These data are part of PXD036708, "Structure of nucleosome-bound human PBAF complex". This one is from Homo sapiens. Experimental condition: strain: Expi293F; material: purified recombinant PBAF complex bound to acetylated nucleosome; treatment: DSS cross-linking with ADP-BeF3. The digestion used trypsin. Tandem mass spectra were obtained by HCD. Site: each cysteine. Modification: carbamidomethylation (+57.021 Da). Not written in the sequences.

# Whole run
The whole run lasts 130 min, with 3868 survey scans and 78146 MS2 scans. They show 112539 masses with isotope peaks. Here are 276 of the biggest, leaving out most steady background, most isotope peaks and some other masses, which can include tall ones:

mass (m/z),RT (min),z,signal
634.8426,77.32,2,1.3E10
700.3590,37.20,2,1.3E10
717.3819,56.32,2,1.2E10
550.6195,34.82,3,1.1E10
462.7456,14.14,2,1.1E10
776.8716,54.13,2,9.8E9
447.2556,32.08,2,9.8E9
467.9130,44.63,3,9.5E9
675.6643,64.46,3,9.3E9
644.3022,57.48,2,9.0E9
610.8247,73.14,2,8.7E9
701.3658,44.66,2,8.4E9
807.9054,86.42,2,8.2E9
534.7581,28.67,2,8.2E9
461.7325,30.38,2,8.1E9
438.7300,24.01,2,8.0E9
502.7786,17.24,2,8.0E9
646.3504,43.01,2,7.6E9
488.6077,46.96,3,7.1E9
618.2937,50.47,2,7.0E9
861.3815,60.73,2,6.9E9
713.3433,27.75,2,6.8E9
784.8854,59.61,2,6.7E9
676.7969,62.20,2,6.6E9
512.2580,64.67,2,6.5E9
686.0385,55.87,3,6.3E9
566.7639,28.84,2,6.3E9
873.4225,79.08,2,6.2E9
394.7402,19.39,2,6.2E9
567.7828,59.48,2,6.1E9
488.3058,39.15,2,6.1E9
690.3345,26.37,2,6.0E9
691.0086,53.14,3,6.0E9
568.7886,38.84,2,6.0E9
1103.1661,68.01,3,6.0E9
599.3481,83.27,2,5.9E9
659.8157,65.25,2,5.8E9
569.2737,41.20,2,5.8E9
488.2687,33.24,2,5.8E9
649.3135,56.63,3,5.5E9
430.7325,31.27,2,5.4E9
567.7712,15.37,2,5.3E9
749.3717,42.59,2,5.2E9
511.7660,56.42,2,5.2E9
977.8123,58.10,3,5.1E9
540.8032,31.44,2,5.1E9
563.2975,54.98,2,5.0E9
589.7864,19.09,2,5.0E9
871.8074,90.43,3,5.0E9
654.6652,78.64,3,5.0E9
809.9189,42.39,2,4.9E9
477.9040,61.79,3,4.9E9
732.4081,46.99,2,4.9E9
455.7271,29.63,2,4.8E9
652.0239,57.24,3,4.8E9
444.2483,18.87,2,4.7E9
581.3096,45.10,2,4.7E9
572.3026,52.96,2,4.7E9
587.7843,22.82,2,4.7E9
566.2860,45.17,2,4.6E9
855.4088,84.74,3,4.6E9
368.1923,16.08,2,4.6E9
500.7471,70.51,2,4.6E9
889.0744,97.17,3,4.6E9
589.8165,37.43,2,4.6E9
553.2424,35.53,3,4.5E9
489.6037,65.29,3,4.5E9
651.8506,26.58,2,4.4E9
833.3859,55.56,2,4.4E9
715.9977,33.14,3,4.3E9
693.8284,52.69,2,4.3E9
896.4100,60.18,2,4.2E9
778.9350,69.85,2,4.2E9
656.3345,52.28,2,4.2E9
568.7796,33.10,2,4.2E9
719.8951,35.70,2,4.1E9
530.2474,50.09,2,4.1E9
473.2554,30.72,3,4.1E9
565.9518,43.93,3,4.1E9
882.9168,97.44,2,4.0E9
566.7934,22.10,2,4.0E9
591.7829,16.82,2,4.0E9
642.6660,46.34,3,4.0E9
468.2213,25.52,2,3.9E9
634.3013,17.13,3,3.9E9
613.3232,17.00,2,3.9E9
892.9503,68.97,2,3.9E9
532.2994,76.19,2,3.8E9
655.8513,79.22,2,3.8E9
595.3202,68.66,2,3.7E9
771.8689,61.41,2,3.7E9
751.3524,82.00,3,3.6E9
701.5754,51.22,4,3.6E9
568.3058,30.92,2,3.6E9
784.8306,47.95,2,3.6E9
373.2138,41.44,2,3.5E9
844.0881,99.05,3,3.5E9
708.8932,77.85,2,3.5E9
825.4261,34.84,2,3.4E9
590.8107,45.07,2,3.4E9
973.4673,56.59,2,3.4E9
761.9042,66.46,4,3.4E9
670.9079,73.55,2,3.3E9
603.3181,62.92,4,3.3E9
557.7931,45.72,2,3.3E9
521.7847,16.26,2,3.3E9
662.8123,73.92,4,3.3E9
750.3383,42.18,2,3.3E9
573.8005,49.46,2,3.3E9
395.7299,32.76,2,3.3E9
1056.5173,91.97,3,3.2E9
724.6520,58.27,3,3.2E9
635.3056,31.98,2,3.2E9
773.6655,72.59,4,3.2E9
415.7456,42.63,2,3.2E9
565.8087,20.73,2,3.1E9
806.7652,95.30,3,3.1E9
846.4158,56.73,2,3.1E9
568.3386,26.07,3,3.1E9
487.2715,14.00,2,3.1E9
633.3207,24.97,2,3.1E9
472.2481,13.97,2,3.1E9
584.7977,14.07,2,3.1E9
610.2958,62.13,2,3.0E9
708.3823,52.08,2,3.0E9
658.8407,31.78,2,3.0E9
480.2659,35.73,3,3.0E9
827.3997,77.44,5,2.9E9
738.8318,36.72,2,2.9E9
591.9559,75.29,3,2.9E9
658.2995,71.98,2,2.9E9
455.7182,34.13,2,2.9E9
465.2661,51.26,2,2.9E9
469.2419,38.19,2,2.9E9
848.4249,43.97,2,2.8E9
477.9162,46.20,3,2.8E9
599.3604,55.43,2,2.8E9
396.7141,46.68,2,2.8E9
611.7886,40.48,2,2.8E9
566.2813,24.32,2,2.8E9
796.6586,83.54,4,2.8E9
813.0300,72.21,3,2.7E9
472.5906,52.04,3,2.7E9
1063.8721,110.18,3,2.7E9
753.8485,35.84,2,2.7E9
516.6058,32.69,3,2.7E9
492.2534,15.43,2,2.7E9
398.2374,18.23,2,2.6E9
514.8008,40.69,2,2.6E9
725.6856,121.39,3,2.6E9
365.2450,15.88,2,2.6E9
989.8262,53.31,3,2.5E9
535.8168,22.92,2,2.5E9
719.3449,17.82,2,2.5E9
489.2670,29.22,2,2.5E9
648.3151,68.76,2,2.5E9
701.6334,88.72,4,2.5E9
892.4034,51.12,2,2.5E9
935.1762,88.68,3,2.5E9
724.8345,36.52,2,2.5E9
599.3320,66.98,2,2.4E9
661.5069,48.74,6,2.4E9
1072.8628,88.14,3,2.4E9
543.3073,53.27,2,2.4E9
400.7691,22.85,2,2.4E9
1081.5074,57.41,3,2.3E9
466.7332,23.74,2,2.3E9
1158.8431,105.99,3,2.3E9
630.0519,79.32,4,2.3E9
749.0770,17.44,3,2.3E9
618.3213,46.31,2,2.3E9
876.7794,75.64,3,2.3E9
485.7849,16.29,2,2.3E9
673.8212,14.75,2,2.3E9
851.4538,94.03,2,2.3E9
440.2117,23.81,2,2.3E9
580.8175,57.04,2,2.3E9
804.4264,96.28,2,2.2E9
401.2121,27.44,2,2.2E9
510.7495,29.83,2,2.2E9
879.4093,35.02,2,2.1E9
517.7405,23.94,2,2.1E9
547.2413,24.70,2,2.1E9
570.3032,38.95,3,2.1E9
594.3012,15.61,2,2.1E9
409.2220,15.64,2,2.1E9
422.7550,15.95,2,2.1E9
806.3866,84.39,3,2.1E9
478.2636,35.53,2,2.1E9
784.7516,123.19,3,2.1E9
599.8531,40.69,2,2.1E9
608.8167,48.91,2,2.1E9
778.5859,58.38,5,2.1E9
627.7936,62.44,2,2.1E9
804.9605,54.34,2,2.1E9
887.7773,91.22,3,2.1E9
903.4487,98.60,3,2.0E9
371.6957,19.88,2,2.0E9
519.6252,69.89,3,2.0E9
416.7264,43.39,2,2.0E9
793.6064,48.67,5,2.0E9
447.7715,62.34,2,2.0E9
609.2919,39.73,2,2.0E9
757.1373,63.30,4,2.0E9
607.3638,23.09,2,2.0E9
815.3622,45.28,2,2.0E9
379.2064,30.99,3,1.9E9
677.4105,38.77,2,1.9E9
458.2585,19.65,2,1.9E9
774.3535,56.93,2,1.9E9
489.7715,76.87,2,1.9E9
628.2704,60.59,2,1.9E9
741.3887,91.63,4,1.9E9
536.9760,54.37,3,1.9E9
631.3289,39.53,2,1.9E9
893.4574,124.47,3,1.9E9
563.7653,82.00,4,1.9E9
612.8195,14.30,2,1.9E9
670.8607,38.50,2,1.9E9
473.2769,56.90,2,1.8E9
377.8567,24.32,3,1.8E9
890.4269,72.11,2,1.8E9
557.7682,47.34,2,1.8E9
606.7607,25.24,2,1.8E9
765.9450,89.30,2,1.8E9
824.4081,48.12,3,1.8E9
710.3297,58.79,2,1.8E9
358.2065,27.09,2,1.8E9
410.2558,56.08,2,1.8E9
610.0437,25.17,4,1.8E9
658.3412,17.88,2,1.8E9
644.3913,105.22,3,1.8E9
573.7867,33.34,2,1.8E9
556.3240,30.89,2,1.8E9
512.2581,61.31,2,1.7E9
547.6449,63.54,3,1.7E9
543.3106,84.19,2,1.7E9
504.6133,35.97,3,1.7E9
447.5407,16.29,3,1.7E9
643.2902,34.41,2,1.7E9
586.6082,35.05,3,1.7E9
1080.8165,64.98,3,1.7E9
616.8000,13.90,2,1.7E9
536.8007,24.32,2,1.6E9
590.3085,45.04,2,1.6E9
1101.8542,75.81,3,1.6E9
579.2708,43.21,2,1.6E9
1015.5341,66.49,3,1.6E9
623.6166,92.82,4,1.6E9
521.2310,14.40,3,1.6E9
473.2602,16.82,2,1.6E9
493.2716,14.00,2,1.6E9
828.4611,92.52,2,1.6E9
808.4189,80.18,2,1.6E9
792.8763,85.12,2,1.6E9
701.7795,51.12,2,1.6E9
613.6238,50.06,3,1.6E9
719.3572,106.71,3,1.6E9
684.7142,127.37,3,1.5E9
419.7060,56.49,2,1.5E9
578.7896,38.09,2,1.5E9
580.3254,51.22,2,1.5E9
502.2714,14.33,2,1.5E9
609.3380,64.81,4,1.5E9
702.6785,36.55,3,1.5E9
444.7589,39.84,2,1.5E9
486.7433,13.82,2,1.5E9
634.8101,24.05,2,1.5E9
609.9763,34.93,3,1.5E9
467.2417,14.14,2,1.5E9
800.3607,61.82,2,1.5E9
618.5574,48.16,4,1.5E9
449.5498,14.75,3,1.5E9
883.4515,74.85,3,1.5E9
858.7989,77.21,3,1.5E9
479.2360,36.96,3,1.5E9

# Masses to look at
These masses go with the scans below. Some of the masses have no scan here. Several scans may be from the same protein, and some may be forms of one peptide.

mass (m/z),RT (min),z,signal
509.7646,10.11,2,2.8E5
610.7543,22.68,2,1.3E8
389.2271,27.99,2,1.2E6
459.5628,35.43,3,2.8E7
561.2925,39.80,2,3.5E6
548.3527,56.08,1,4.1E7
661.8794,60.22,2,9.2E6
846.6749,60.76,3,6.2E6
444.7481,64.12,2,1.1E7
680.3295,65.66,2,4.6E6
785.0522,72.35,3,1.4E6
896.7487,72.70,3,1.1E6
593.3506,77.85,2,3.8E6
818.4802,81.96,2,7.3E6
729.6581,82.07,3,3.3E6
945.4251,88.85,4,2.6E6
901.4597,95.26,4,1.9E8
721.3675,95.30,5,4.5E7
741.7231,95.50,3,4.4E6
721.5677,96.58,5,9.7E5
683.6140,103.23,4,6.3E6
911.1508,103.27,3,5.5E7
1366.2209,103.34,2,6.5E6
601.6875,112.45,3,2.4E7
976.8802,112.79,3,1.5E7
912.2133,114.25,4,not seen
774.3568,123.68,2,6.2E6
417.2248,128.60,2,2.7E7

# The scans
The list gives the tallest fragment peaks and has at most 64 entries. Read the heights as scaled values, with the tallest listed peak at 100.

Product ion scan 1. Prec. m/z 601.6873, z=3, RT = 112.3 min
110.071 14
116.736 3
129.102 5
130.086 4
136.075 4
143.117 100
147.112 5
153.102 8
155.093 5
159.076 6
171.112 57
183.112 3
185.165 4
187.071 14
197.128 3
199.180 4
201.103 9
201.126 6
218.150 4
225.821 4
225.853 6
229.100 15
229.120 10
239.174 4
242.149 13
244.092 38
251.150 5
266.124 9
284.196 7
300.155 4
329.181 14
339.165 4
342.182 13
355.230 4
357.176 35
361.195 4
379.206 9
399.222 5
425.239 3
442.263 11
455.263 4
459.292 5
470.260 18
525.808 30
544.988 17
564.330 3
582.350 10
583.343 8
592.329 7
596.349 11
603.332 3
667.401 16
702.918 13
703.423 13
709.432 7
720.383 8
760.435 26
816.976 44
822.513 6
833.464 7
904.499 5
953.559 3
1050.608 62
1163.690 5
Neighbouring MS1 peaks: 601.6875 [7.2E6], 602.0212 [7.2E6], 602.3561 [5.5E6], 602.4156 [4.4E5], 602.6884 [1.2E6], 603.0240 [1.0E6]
Peaks accounted for: 110.071 immonium H, 129.102 y1-H2O, 130.086 y1-NH3, 143.117 a2, 147.112 y1, 153.102 b2-H2O, 159.076 internal-DA-CO, 171.112 b2, 187.071 internal-DA, 201.103 internal-PM-CO, 218.150 y2, 229.100 internal-PM, 242.149 internal-QL, 244.092 internal-DAG, 251.150 internal-IH, 266.124 internal-HQ, 284.196 b3, 300.155 internal-IDA, 342.182 internal-IPM, 355.230 internal-AGLI, 357.176 internal-IDAG, 379.206 internal-IHQ, 399.222 b4, 442.263 y4-NH3, 455.263 internal-LIPM, 459.292 y4, 470.260 b5, 525.808 y9 2+, 544.988 y15 3+, 582.350 y10 2+, 592.329 internal-PMIIH, 596.349 y5, 667.401 y12 2+, 702.918 y13 2+, 703.423 y13 2+ isotope, 709.432 y6, 720.383 internal-PMIIHQ, 760.435 y14 2+, 816.976 y15 2+, 822.513 y7, 953.559 y8, 1050.608 y9, 1163.690 y10
Interpretation: AVIDAGLIPMIIHQLAK (high)

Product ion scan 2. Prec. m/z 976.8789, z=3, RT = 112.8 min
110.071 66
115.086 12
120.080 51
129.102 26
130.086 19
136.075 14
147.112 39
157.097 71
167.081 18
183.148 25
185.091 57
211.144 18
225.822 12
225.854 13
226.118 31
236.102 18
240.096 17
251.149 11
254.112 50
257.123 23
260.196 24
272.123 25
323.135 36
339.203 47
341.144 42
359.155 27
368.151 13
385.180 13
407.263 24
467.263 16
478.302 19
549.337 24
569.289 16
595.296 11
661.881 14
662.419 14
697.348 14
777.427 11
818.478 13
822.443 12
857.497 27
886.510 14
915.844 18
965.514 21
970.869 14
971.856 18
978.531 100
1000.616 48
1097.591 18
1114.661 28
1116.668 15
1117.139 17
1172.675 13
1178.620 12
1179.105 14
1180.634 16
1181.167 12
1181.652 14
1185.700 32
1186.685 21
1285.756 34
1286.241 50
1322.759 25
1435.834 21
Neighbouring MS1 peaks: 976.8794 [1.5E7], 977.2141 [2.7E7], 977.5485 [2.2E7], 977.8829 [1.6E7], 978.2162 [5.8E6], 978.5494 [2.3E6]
Peaks accounted for: 110.071 immonium H, 120.080 immonium F, 129.102 y1-H2O, 130.086 y1-NH3, 147.112 y1, 157.097 a2, 167.081 b2-H2O, 183.148 internal-PL-CO, 185.091 b2, 211.144 internal-PL, 226.118 internal-PQ, 251.149 internal-LH, 254.112 b3-H2O, 257.123 internal-QQ, 260.196 y2, 272.123 b3, 339.203 internal-PLQ, 341.144 b4-H2O, 359.155 b4, 385.180 internal-QQQ, 407.263 y3, 467.263 internal-PLQQ, 478.302 y4, 549.337 y5, 569.289 b6, 661.881 y12 2+, 662.419 y6, 697.348 b7, 818.478 y15 2+, 886.510 y24 3+, 970.869 p-H2O 3+, 1000.616 y9, 1114.661 y10, 1181.652 b22-H2O 2+, 1185.700 y11, 1285.756 y23 2+, 1322.759 y12, 1435.834 y13
Interpretation: SPSSPLQQQQVLSILHANPQLLAAFIK (high)

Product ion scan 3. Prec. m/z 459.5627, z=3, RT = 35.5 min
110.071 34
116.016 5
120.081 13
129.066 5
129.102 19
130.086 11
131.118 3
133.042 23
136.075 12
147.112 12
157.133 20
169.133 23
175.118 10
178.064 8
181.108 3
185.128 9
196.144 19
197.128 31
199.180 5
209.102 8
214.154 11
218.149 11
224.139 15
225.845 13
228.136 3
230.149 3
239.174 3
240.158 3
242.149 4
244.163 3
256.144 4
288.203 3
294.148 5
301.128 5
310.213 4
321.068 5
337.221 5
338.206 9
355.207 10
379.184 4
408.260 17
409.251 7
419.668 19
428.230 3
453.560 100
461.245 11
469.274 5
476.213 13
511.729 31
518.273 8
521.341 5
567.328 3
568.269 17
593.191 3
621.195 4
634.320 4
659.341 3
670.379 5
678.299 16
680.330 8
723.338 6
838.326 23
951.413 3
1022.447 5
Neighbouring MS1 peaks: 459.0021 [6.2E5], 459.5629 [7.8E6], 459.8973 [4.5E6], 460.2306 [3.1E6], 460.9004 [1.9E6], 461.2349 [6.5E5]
Peaks accounted for: 110.071 immonium H, 129.102 y1-H2O, 130.086 y1-NH3, 133.042 immonium C(cam), 136.075 immonium Y, 147.112 y1, 157.133 internal-IA-CO, 181.108 internal-HA-CO, 185.128 internal-IA, 209.102 internal-HA, 214.154 a2, 218.149 y2, 224.139 b2-H2O, 242.149 b2, 301.128 internal-YH, 321.068 internal-CC, 337.221 b3-H2O, 338.206 b3-NH3, 355.207 y3, 379.184 y9 3+, 408.260 b4-H2O, 419.668 y6 2+, 453.560 p-H2O 3+, 476.213 y7 2+, 511.729 y8 2+, 518.273 y4, 521.341 b5-H2O, 568.269 y9 2+, 678.299 y5, 838.326 y6, 951.413 y7, 1022.447 y8
Interpretation: QLIALCCYHAK (high)

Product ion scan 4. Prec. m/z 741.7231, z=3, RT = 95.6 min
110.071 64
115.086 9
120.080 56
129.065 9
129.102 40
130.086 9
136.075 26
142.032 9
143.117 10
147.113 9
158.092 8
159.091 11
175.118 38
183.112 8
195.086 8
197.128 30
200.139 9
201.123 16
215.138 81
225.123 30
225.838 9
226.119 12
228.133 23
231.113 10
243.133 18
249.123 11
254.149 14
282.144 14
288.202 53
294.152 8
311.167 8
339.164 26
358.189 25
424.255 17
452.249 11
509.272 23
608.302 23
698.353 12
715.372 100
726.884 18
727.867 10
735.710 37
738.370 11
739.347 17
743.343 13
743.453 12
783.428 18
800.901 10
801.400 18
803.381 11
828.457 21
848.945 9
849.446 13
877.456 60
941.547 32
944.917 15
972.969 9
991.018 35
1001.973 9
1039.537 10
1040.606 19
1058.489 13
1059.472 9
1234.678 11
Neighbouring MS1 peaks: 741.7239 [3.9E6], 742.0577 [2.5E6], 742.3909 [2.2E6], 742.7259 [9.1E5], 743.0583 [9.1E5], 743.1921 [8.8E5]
Peaks accounted for: 110.071 immonium H, 158.092 y1-NH3, 175.118 y1, 183.112 internal-LS-H2O, 195.086 internal-GH, 201.123 internal-LS, 215.138 a2, 225.123 b2-H2O, 226.119 internal-PQ, 228.133 internal-LGG, 243.133 b2, 282.144 b3-H2O, 288.202 y2, 339.164 b4-H2O, 358.189 y6 2+, 452.249 b5-H2O, 509.272 b6-H2O, 698.353 b14 2+, 715.372 y6, 726.884 y13 2+, 783.428 y14 2+, 828.457 y7, 848.945 y15 2+, 849.446 y15 2+ isotope, 877.456 y16 2+, 941.547 y8, 991.018 y19 2+, 1040.606 y9, 1234.678 y11
Interpretation: ELGGLGMLSMGHVLIPQSDLR (high)

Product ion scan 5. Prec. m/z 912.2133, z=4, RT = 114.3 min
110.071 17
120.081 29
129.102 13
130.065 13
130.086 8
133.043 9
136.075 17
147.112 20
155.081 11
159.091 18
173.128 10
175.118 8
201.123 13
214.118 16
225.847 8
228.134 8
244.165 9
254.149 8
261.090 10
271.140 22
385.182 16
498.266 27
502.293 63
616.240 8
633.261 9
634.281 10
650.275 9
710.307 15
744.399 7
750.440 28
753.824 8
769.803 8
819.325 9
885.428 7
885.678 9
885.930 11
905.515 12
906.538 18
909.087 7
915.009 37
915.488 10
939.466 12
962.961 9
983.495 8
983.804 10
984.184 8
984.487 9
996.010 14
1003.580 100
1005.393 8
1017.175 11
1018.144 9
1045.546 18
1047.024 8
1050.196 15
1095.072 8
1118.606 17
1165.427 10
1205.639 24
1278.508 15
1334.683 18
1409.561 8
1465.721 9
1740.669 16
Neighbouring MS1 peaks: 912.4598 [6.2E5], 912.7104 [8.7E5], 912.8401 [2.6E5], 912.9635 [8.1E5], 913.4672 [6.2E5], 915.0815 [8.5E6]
Peaks accounted for: 110.071 immonium H, 120.081 immonium F, 129.102 y1-H2O, 130.086 y1-NH3, 133.043 immonium C(cam), 147.112 y1, 214.118 b2, 244.165 y2, 271.140 b3, 385.182 b4, 498.266 b5, 905.515 y8, 939.466 y16 2+, 983.495 y26 3+, 996.010 y17 2+, 1017.175 y27 3+, 1045.546 y18 2+, 1050.196 y28 3+, 1095.072 y19 2+, 1465.721 y26-H2O 2+
Interpretation: [+43.0058]-AVGNIVTGTDEQTQVVLNCDVLSHFPNLLSHPK (very low)

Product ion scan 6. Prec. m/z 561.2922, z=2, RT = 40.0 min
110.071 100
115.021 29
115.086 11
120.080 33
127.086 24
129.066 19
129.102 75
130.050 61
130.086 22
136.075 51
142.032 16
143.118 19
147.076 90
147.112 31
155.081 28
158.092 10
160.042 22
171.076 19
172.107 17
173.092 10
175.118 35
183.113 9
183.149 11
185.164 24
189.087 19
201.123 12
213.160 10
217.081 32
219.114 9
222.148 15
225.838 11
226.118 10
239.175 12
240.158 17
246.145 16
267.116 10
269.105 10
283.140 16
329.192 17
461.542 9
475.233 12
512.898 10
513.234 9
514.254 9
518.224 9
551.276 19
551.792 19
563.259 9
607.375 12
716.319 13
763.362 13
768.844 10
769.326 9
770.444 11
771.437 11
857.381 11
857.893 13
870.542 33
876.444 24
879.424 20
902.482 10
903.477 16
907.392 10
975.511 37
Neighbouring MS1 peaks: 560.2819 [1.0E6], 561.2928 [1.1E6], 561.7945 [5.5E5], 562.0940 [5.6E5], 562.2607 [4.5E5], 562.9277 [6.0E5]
Peaks accounted for: 129.066 y1-H2O, 130.050 y1-NH3, 136.075 immonium Y, 147.076 y1, 226.118 b2-H2O, 246.145 y2, 763.362 b6, 876.444 b7, 975.511 b8
Interpretation: KDQVEYLVQ (low)

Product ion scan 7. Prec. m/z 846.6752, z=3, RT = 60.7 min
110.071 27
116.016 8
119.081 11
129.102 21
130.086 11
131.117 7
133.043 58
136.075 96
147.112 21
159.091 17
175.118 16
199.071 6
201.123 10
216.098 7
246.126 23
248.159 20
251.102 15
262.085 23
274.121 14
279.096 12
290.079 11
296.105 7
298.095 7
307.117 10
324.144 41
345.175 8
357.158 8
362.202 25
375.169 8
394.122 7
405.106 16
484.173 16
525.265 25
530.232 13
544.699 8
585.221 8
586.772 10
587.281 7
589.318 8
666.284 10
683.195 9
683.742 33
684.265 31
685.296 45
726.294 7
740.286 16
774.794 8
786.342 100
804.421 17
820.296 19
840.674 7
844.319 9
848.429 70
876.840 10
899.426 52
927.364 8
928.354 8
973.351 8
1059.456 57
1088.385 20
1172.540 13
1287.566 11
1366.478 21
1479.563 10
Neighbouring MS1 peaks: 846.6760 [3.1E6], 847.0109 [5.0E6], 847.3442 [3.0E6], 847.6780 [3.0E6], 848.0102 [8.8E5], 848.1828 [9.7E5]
Peaks accounted for: 110.071 immonium H, 129.102 y1-H2O, 130.086 y1-NH3, 133.043 immonium C(cam), 136.075 immonium Y, 147.112 y1, 159.091 immonium W, 201.123 internal-TV, 216.098 internal-NT, 246.126 internal-LC-CO, 248.159 y2, 251.102 internal-DY-CO, 262.085 internal-CT, 274.121 internal-LC, 279.096 internal-DY, 290.079 internal-CE, 298.095 internal-HC, 324.144 b2, 345.175 y3-NH3, 357.158 internal-CIT-H2O, 362.202 y3, 375.169 internal-CIT, 394.122 internal-DYD, 405.106 internal-CED, 484.173 b3, 525.265 y4, 530.232 y8 2+, 544.699 b8 2+, 585.221 b4, 586.772 y9 2+, 666.284 b5-H2O, 683.742 b10 2+, 685.296 y5, 740.286 b11 2+, 786.342 y6, 820.296 b12 2+, 840.674 p-H2O 3+, 844.319 b6, 876.840 b13 2+, 899.426 y7, 927.364 b14 2+, 1059.456 y8, 1088.385 b8, 1172.540 y9, 1287.566 y10, 1366.478 b10, 1479.563 b11
Interpretation: WHCTVCEDYDLCITCYNTK (high)

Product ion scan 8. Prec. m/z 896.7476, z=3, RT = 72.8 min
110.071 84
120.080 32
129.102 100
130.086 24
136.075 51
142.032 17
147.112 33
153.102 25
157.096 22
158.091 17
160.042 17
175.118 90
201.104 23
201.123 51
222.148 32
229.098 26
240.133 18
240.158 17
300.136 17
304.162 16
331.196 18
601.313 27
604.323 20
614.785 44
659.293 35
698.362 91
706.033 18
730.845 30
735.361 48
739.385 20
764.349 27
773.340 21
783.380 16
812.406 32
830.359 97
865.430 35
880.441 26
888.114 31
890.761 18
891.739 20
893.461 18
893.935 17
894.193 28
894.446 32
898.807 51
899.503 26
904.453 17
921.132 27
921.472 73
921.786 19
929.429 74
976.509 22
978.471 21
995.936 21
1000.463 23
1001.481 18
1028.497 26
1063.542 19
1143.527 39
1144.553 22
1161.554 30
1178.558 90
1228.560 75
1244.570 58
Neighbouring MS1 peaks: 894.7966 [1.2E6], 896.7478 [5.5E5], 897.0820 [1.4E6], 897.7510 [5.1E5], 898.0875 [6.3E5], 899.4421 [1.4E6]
Peaks accounted for: 110.071 immonium H, 158.091 y1-NH3, 175.118 y1, 300.136 internal-PMA, 601.313 y5, 604.323 b5, 614.785 y11 2+, 698.362 y6, 730.845 b13 2+, 735.361 b6, 764.349 y14 2+, 812.406 y7, 995.936 b18 2+, 1000.463 y9, 1161.554 b10, 1228.560 y11
Interpretation: PIQHQMPPMTPMAPMGMNPPPMTR (fairly high)

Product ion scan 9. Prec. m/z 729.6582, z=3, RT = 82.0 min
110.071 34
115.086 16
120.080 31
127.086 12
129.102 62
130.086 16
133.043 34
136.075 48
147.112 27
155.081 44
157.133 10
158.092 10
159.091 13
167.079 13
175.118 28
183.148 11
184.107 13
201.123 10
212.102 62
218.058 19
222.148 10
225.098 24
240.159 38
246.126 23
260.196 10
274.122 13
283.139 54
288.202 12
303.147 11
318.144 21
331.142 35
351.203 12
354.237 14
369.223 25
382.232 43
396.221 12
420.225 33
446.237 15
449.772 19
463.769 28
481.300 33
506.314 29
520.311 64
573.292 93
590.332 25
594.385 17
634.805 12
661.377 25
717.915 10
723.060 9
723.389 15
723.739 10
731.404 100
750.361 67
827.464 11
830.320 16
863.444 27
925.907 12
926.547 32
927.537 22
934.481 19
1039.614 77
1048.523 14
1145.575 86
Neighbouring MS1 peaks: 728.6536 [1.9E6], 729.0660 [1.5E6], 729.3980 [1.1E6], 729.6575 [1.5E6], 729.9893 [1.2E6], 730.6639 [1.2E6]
Peaks accounted for: none made
Interpretation: none found

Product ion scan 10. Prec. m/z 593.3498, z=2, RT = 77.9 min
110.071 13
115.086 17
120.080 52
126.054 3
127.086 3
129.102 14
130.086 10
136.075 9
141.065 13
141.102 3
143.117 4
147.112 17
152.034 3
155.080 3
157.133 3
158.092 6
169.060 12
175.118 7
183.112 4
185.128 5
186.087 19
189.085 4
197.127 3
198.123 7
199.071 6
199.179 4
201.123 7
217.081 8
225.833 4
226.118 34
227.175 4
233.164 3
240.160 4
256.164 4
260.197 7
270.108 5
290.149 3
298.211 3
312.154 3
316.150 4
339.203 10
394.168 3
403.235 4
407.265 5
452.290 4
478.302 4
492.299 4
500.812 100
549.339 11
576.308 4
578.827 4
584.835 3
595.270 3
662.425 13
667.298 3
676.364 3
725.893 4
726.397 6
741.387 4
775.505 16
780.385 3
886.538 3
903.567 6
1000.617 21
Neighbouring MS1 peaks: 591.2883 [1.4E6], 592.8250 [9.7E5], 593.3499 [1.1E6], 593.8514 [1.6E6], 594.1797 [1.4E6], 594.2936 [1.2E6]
Relative to scan 2, the neutral mass is about 1742.93 Da lighter. Recurring here: scan 2's y1, y2, y3, y4, y5, y6 and y9.
Peaks accounted for: 120.080 immonium F, 129.102 y1-H2O, 130.086 y1-NH3, 147.112 y1, 157.133 internal-LA-CO, 158.092 a2, 169.060 b2-NH3, 185.128 internal-LA, 186.087 b2, 198.123 internal-PQ-CO, 199.179 internal-LL-CO, 226.118 internal-PQ, 227.175 internal-LL, 256.164 internal-LAA, 260.197 y2, 290.149 internal-AAF, 298.211 internal-LLA, 339.203 internal-PQL, 394.168 b4-NH3, 403.235 internal-LAAF, 407.265 y3, 452.290 y8 2+, 478.302 y4, 492.299 y9-NH3 2+, 500.812 y9 2+, 549.339 y5, 584.835 p-NH3 2+, 662.425 y6, 775.505 y7, 886.538 y8-NH3, 903.567 y8, 1000.617 y9
Interpretation: ANPQLLAAFIK (high)

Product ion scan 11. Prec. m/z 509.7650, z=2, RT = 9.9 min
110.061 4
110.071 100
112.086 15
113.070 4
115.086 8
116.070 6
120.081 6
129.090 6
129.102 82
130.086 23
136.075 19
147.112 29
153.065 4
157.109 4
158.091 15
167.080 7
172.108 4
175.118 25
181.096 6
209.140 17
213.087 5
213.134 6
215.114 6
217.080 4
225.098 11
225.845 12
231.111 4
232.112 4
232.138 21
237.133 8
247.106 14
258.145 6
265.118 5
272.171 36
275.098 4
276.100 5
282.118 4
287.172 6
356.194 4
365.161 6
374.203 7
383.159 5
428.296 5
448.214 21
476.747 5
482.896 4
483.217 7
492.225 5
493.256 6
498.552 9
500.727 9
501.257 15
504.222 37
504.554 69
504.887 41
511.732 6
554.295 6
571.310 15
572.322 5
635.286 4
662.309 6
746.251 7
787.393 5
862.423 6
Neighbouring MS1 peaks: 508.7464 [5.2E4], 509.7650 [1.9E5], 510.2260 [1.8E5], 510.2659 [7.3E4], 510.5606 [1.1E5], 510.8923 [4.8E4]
Peaks accounted for: 112.086 immonium R-NH3, 157.109 y1-H2O, 158.091 y1-NH3, 175.118 y1, 215.114 y2-NH3, 232.138 y2, 448.214 y4, 501.257 p-NH3 2+, 554.295 b5-NH3, 662.309 y6, 787.393 b7, 862.423 y8
Interpretation: RTVVDSEGR (high)

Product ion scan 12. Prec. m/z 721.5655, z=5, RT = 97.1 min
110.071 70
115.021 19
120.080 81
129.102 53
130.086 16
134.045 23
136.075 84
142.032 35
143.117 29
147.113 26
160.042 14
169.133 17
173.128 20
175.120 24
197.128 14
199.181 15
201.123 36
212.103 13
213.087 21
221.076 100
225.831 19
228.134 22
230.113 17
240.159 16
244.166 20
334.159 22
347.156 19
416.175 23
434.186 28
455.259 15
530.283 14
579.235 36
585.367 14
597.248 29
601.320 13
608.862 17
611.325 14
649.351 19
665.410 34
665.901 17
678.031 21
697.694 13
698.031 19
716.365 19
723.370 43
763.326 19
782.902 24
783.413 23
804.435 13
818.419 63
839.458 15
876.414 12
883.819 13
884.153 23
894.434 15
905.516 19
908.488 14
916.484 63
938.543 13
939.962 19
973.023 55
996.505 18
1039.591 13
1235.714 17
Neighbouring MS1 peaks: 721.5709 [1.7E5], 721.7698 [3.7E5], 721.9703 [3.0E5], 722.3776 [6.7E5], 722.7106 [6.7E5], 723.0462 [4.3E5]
Peaks accounted for: 110.071 immonium H, 120.080 immonium F, 129.102 y1-H2O, 130.086 y1-NH3, 143.117 a2, 147.113 y1, 228.134 b3, 244.166 y2, 455.259 b5, 697.694 y18 3+, 698.031 y18 3+ isotope, 905.516 y8, 939.962 y16 2+, 996.505 y17 2+
Interpretation: AVGNIVTGTDEQTQVVLN[+0.9840]CDVLSHFPNLLSHPK (medium)

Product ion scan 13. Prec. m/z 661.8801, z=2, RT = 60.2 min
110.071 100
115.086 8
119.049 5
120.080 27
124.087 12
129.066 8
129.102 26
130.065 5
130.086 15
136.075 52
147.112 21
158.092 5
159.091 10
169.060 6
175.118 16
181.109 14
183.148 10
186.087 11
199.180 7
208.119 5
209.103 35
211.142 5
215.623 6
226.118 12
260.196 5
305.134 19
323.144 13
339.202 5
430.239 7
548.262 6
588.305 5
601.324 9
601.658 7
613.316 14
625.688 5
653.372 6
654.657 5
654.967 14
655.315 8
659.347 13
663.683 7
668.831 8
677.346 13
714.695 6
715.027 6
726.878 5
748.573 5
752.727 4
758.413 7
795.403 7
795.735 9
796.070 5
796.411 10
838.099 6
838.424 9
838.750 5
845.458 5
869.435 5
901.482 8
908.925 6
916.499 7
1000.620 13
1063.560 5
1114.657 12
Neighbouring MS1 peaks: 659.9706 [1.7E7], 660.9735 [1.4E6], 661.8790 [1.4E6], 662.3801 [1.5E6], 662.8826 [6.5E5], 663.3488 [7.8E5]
Against scan 10, this peptide measures about 137.06 Da heavier. Recurring here: that scan's y1, y2 and y9. Moved by the same mass: that scan's b2 to 323.144 (b3 here).
Peaks accounted for: 110.071 immonium H, 120.080 immonium F, 129.102 y1-H2O, 130.086 y1-NH3, 147.112 y1, 158.092 internal-AN-CO, 181.109 a2, 186.087 internal-AN, 209.103 b2, 226.118 internal-PQ, 260.196 y2, 305.134 b3-H2O, 323.144 b3, 339.202 internal-PQL, 548.262 b5, 653.372 p-NH3 2+, 845.458 b8, 916.499 b9, 1000.620 y9, 1063.560 b10, 1114.657 y10
Interpretation: HANPQLLAAFIK (high)

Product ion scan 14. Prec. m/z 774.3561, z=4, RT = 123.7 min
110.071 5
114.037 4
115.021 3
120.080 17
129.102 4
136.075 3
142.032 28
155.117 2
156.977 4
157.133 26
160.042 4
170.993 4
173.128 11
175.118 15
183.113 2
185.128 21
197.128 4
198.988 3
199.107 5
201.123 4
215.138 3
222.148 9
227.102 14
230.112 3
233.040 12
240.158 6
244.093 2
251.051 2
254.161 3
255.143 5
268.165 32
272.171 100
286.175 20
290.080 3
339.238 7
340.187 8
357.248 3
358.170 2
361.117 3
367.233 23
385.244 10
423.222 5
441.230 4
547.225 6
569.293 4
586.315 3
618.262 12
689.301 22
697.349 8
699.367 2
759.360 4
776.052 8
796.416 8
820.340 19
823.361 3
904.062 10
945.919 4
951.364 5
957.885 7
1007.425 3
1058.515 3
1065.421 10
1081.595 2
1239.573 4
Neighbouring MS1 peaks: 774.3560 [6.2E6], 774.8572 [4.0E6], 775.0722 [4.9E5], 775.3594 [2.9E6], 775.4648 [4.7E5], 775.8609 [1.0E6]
Peaks accounted for: 110.071 immonium H, 120.080 immonium F, 157.133 a2, 175.118 y1, 185.128 b2, 268.165 b3-H2O, 286.175 b3, 340.187 internal-PEL, 357.248 a4, 358.170 internal-TQQ, 367.233 b4-H2O, 385.244 b4, 441.230 internal-PELT, 569.293 internal-PELTQ, 697.349 internal-PELTQQ, 904.062 y23 3+, 957.885 y16 2+, 1007.425 y17 2+, 1081.595 b10
Interpretation: ALTVPELTQQVFDAKNMMAACDPRHGR + a calcium ion in place of two protons (+37.947 Da) (site open) (low)

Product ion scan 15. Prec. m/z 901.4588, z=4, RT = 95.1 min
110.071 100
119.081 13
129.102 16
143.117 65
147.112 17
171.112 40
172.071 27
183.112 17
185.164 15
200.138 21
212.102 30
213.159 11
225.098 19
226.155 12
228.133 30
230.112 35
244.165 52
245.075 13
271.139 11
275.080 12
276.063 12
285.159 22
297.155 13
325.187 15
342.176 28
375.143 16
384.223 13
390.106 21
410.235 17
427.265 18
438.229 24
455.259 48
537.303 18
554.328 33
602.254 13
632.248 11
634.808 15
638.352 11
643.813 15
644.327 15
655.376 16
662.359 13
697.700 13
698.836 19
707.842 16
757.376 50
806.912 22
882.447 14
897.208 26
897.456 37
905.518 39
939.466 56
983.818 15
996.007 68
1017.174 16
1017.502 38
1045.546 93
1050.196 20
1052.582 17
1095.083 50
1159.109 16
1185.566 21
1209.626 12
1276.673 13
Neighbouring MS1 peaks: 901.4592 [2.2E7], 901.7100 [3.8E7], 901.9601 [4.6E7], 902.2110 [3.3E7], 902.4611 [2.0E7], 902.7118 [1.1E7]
Peaks accounted for: 110.071 immonium H, 129.102 y1-H2O, 143.117 a2, 147.112 y1, 171.112 b2, 172.071 internal-GN, 185.164 internal-IV-CO, 200.138 a3, 212.102 internal-PN, 213.159 internal-IV, 225.098 internal-SH, 226.155 y2-H2O, 228.133 b3, 230.112 internal-QT, 244.165 y2, 245.075 internal-DE, 271.139 internal-VGN, 275.080 internal-NC, 276.063 internal-CD, 325.187 internal-PNL, 342.176 b4, 384.223 internal-VGNI, 390.106 internal-NCD, 427.265 a5, 438.229 b5-NH3, 455.259 b5, 537.303 b6-NH3, 554.328 b6, 638.352 b7-NH3, 655.376 b7, 662.359 internal-PNLLSH, 882.447 y15 2+, 897.208 p-NH3 4+, 897.456 p-NH3 4+ isotope, 905.518 y8, 939.466 y16 2+, 996.007 y17 2+, 1017.174 y27 3+, 1017.502 y27 3+ isotope, 1045.546 y18 2+, 1050.196 y28 3+, 1052.582 y9, 1095.083 y19 2+, 1159.109 y20 2+, 1185.566 b12, 1209.626 y21 2+, 1276.673 y11
Interpretation: AVGNIVTGTDEQTQVVLNCDVLSHFPNLLSHPK (high)

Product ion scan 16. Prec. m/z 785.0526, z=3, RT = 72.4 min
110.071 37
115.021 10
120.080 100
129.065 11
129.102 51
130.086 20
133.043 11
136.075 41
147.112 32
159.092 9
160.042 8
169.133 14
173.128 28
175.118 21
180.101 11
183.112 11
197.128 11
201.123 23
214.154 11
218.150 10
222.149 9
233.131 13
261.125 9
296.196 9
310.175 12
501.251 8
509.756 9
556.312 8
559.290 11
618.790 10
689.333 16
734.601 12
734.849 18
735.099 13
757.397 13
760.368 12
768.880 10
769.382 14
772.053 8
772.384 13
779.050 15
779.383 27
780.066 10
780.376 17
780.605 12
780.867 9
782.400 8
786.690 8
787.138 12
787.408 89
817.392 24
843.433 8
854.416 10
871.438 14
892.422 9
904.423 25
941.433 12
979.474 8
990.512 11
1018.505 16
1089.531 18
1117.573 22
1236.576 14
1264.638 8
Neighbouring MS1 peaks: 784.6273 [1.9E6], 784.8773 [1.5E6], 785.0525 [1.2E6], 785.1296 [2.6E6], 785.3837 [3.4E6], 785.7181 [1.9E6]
Peaks accounted for: 120.080 immonium F, 129.065 internal-GA, 129.102 y1-H2O, 130.086 y1-NH3, 147.112 y1, 159.092 immonium W, 201.123 y2-NH3, 214.154 a2, 218.150 y2, 509.756 b8 2+, 559.290 b9 2+, 618.790 y12 2+, 689.333 y6, 757.397 b6, 760.368 y7, 768.880 b13 2+, 769.382 b13 2+ isotope, 779.050 p-H2O 3+, 779.383 p-H2O 3+ isotope, 817.392 y8, 854.416 b7-NH3, 871.438 b7, 904.423 y9, 990.512 a8, 1018.505 b8, 1117.573 b9, 1236.576 y12, 1264.638 b10
Interpretation: QIFRPDNFVFGQSGAGNNWAK (high)

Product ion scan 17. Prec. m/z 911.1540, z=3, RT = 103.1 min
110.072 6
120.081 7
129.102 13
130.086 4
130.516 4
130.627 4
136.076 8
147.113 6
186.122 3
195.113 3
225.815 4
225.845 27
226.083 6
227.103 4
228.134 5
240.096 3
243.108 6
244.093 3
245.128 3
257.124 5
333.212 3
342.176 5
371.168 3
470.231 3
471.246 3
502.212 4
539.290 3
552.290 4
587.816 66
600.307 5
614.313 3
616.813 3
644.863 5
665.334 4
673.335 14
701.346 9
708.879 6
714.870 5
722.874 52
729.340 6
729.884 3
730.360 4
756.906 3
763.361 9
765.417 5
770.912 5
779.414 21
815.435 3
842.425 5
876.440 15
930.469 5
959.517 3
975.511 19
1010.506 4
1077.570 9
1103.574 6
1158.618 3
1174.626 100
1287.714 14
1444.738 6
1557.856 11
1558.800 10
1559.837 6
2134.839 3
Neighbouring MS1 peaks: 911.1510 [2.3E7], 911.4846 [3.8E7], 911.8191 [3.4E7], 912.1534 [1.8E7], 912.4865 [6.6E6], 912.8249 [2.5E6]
Peaks accounted for: 120.081 immonium F, 129.102 y1-H2O, 130.086 y1-NH3, 136.076 immonium Y, 147.113 y1, 195.113 internal-PP, 227.103 b2-NH3, 228.134 internal-QV, 243.108 internal-QN, 244.093 internal-DQ, 245.128 internal-PF, 257.124 internal-QQ, 333.212 y3, 342.176 internal-QNV, 371.168 internal-QQN, 470.231 internal-VQQN, 502.212 internal-PPFC, 539.290 y9 2+, 552.290 b9 2+, 587.816 y10 2+, 673.335 b11 2+, 722.874 b12 2+, 729.340 internal-PPFCNL, 763.361 b6, 770.912 b13-NH3 2+, 779.414 b13 2+, 815.435 y7-H2O, 876.440 b7, 975.511 b8, 1077.570 y9, 1103.574 b9, 1174.626 y10, 1287.714 y11, 1444.738 b12
Interpretation: KDQVEYLVQQNVIPPFCNLLSVK (high)

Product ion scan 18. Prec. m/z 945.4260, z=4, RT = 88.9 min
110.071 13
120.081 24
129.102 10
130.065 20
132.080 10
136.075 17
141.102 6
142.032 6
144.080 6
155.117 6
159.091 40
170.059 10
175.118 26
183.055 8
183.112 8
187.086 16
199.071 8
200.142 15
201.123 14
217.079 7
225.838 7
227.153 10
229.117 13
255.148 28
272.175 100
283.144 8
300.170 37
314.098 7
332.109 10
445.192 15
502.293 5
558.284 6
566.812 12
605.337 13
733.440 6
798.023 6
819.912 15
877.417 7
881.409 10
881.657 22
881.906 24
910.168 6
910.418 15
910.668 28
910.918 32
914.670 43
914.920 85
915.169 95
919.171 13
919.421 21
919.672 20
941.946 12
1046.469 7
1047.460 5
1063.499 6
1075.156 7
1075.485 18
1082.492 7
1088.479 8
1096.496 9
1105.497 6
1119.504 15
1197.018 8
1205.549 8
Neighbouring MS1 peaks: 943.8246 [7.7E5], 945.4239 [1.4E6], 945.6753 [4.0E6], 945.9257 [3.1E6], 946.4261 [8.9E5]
Peaks accounted for: none made
Interpretation: none found

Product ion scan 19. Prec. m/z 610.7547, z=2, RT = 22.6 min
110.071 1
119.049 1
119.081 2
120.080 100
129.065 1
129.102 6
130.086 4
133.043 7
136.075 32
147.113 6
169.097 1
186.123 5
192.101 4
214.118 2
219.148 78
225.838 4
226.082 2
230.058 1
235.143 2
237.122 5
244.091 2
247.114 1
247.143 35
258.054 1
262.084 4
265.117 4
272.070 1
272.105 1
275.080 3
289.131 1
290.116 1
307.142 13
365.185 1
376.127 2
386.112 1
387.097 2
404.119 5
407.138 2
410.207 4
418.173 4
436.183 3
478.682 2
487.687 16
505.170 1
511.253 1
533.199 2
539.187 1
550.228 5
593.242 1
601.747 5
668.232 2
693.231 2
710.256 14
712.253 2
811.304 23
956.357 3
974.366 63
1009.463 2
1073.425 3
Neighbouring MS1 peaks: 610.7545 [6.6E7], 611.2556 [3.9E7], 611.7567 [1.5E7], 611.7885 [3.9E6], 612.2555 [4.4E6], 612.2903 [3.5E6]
Peaks accounted for: 120.080 immonium F, 129.102 y1-H2O, 130.086 y1-NH3, 133.043 immonium C(cam), 136.075 immonium Y, 147.113 y1, 219.148 a2, 226.082 internal-NE-H2O, 237.122 internal-YT-CO, 244.091 internal-NE, 247.143 b2, 262.084 internal-TC, 265.117 internal-YT, 275.080 internal-CN, 289.131 y2-H2O, 290.116 y2-NH3, 307.142 y2, 376.127 internal-TCN, 386.112 internal-CNE-H2O, 404.119 internal-CNE, 410.207 b3, 418.173 y3-H2O, 436.183 y3, 478.682 y7-H2O 2+, 487.687 y7 2+, 505.170 internal-TCNE, 511.253 b4, 533.199 y4-NH3, 539.187 internal-YTCN, 550.228 y4, 601.747 p-H2O 2+, 693.231 y5-NH3, 710.256 y5, 811.304 y6, 956.357 y7-H2O, 974.366 y7, 1073.425 y8
Interpretation: FVYTCNECK (high)

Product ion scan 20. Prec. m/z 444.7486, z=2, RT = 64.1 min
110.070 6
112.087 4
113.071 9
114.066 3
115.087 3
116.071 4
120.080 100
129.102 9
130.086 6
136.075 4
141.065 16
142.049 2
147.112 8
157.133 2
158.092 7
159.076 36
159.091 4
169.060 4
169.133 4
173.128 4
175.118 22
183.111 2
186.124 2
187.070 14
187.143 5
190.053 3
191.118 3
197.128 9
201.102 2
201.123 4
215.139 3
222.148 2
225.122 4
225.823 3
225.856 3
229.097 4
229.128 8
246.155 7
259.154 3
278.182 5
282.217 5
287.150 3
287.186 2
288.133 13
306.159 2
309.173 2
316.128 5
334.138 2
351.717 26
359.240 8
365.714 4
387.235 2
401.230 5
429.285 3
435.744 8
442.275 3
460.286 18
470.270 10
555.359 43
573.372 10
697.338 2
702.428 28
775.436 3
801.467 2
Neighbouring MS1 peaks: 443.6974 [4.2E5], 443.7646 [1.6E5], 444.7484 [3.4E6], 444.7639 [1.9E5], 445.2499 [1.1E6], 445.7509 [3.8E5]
Peaks accounted for: none made
Interpretation: unassigned

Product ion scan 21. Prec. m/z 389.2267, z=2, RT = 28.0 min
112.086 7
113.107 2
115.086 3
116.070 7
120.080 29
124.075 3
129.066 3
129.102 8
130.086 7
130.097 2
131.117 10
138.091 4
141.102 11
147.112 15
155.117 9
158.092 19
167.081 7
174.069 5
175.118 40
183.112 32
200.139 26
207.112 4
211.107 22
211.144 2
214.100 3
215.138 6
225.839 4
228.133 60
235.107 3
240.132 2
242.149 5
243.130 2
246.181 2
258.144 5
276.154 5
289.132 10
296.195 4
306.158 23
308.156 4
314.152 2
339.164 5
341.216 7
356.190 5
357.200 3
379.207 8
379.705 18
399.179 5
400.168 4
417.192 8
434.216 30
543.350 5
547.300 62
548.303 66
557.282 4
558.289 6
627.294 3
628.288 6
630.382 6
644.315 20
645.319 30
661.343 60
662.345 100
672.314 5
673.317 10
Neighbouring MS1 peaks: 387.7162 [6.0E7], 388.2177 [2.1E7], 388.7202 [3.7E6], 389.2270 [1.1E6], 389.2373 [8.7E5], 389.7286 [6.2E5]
Peaks accounted for: 120.080 immonium F, 129.102 y1-H2O, 130.086 y1-NH3, 147.112 y1, 207.112 a2, 235.107 b2, 246.181 y2, 543.350 y5, 630.382 y6
Interpretation: FSSPIVK (fairly high)

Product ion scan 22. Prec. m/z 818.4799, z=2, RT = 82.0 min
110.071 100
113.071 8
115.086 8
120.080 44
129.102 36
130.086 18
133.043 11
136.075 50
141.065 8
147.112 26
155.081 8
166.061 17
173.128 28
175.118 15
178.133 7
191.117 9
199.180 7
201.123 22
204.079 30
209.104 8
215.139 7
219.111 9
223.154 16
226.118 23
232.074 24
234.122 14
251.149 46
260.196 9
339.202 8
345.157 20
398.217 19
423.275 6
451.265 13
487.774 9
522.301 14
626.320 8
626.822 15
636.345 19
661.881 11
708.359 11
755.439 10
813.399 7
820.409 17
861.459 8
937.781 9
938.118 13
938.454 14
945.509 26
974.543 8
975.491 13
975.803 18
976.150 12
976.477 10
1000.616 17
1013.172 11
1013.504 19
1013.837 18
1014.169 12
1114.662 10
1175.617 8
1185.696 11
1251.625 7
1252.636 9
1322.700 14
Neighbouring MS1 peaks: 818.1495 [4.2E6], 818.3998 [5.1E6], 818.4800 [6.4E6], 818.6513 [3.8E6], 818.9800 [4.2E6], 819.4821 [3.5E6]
Compared with scan 13, this peptide measures about 313.20 Da heavier. The peaks in common include that scan's y1, y2, y9 and y10. Shifted by that mass: scan 13's b2 to 522.301 (b5 here), b3 to 636.345 (b6 here), b5 to 861.459 (b8 here).
Peaks accounted for: 110.071 immonium H, 120.080 immonium F, 129.102 y1-H2O, 130.086 y1-NH3, 147.112 y1, 173.128 a2, 201.123 b2, 260.196 y2, 339.202 internal-PQL, 451.265 b4, 487.774 b9 2+, 522.301 b5, 636.345 b6, 661.881 y12 2+, 861.459 b8, 974.543 b9, 1000.616 y9, 1114.662 y10, 1185.696 y11
Interpretation: SILHANPQLLAAFIK (high)

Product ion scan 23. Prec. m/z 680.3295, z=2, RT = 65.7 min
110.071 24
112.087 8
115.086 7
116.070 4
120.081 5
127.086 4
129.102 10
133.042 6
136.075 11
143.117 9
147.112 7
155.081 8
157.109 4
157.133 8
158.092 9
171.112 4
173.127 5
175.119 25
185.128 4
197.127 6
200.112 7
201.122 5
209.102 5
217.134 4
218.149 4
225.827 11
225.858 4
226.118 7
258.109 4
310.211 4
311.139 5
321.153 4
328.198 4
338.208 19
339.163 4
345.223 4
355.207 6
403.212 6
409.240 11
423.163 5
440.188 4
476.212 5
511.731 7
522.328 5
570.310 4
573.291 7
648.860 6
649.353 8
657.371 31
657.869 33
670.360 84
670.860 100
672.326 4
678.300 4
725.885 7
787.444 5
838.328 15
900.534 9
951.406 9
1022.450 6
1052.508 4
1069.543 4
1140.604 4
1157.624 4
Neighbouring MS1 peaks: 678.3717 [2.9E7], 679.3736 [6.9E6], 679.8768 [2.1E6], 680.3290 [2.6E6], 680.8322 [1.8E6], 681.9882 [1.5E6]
Compared with scan 3, this peptide measures about 17.02 Da lighter. The peaks in common include that scan's y2, y3, y5, y6, y7, y7 2+, y8 and y8 2+.
Peaks accounted for: 110.071 immonium H, 129.102 y1-H2O, 133.042 immonium C(cam), 136.075 immonium Y, 147.112 y1, 197.127 a2, 201.122 y2-NH3, 218.149 y2, 310.211 a3, 338.208 b3, 355.207 y3, 409.240 b4, 476.212 y7 2+, 511.731 y8 2+, 522.328 b5, 678.300 y5, 838.328 y6, 951.406 y7, 1022.450 y8
Interpretation: [-17.0265]-QLIALCCYHAK (high)

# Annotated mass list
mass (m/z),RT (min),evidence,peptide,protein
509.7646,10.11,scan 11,RTVVDSEGR,HAX1
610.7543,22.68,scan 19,FVYTCNECK,EP300 (or a close relative)
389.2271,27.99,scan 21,FSSPIVK,NUP153
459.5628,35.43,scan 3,QLIALCCYHAK,EP300 (or a close relative)
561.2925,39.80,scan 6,KDQVEYLVQ (only a guess),"KPNA3, if the peptide is right"
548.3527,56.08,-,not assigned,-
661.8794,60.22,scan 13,HANPQLLAAFIK,EP300
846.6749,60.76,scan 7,WHCTVCEDYDLCITCYNTK,EP300
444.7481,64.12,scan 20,not assigned,-
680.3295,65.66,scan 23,[-17.0265]-QLIALCCYHAK,EP300 (or a close relative)
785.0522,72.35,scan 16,QIFRPDNFVFGQSGAGNNWAK,TUBB (or a close relative)
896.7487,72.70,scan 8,PIQHQMPPMTPMAPMGMNPPPMTR,EP300
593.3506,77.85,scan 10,ANPQLLAAFIK,EP300
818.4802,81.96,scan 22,SILHANPQLLAAFIK,EP300
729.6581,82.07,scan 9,not assigned,-
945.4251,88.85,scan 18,not assigned,-
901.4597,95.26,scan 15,AVGNIVTGTDEQTQVVLNCDVLSHFPNLLSHPK,KPNA3
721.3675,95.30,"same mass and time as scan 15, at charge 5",AVGNIVTGTDEQTQVVLNCDVLSHFPNLLSHPK,KPNA3
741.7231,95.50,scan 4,ELGGLGMLSMGHVLIPQSDLR,PRPF8
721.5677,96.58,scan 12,AVGNIVTGTDEQTQVVLN[+0.9840]CDVLSHFPNLLSHPK (uncertain),"KPNA3, if the peptide is right"
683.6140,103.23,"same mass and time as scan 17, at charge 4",KDQVEYLVQQNVIPPFCNLLSVK,KPNA3
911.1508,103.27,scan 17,KDQVEYLVQQNVIPPFCNLLSVK,KPNA3
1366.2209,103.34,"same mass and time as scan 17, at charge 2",KDQVEYLVQQNVIPPFCNLLSVK,KPNA3
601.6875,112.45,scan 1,AVIDAGLIPMIIHQLAK,KPNA3
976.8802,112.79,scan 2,SPSSPLQQQQVLSILHANPQLLAAFIK,EP300
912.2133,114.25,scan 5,[+43.0058]-AVGNIVTGTDEQTQVVLNCDVLSHFPNLLSHPK (only a guess),"KPNA3, if the peptide is right"
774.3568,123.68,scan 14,ALTVPELTQQVFDAKNMMAACDPRHGR with a calcium ion in place of two protons (+37.947 Da) (unlocalised) (only a guess),"TUBB, if the peptide is right"
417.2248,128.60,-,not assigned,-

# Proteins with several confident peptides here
- Scans 1, 15 and 17: 3 peptides of Importin subunit alpha-4 (KPNA3, O00505). These scans cover residues 307-339, 363-379 and 401-423 of its 521 residues. Scans 5, 6 and 12 may belong here too.
- Scans 2, 3, 7, 8, 10, 13, 19, 22 and 23: 8 peptides of Histone acetyltransferase p300 (EP300, Q09472). These scans cover residues 1666-1674, 1681-1699, 1784-1794, 1951-1974 and 2060-2086 of its 2414 residues. 2 of the peptides could also come from a close relative.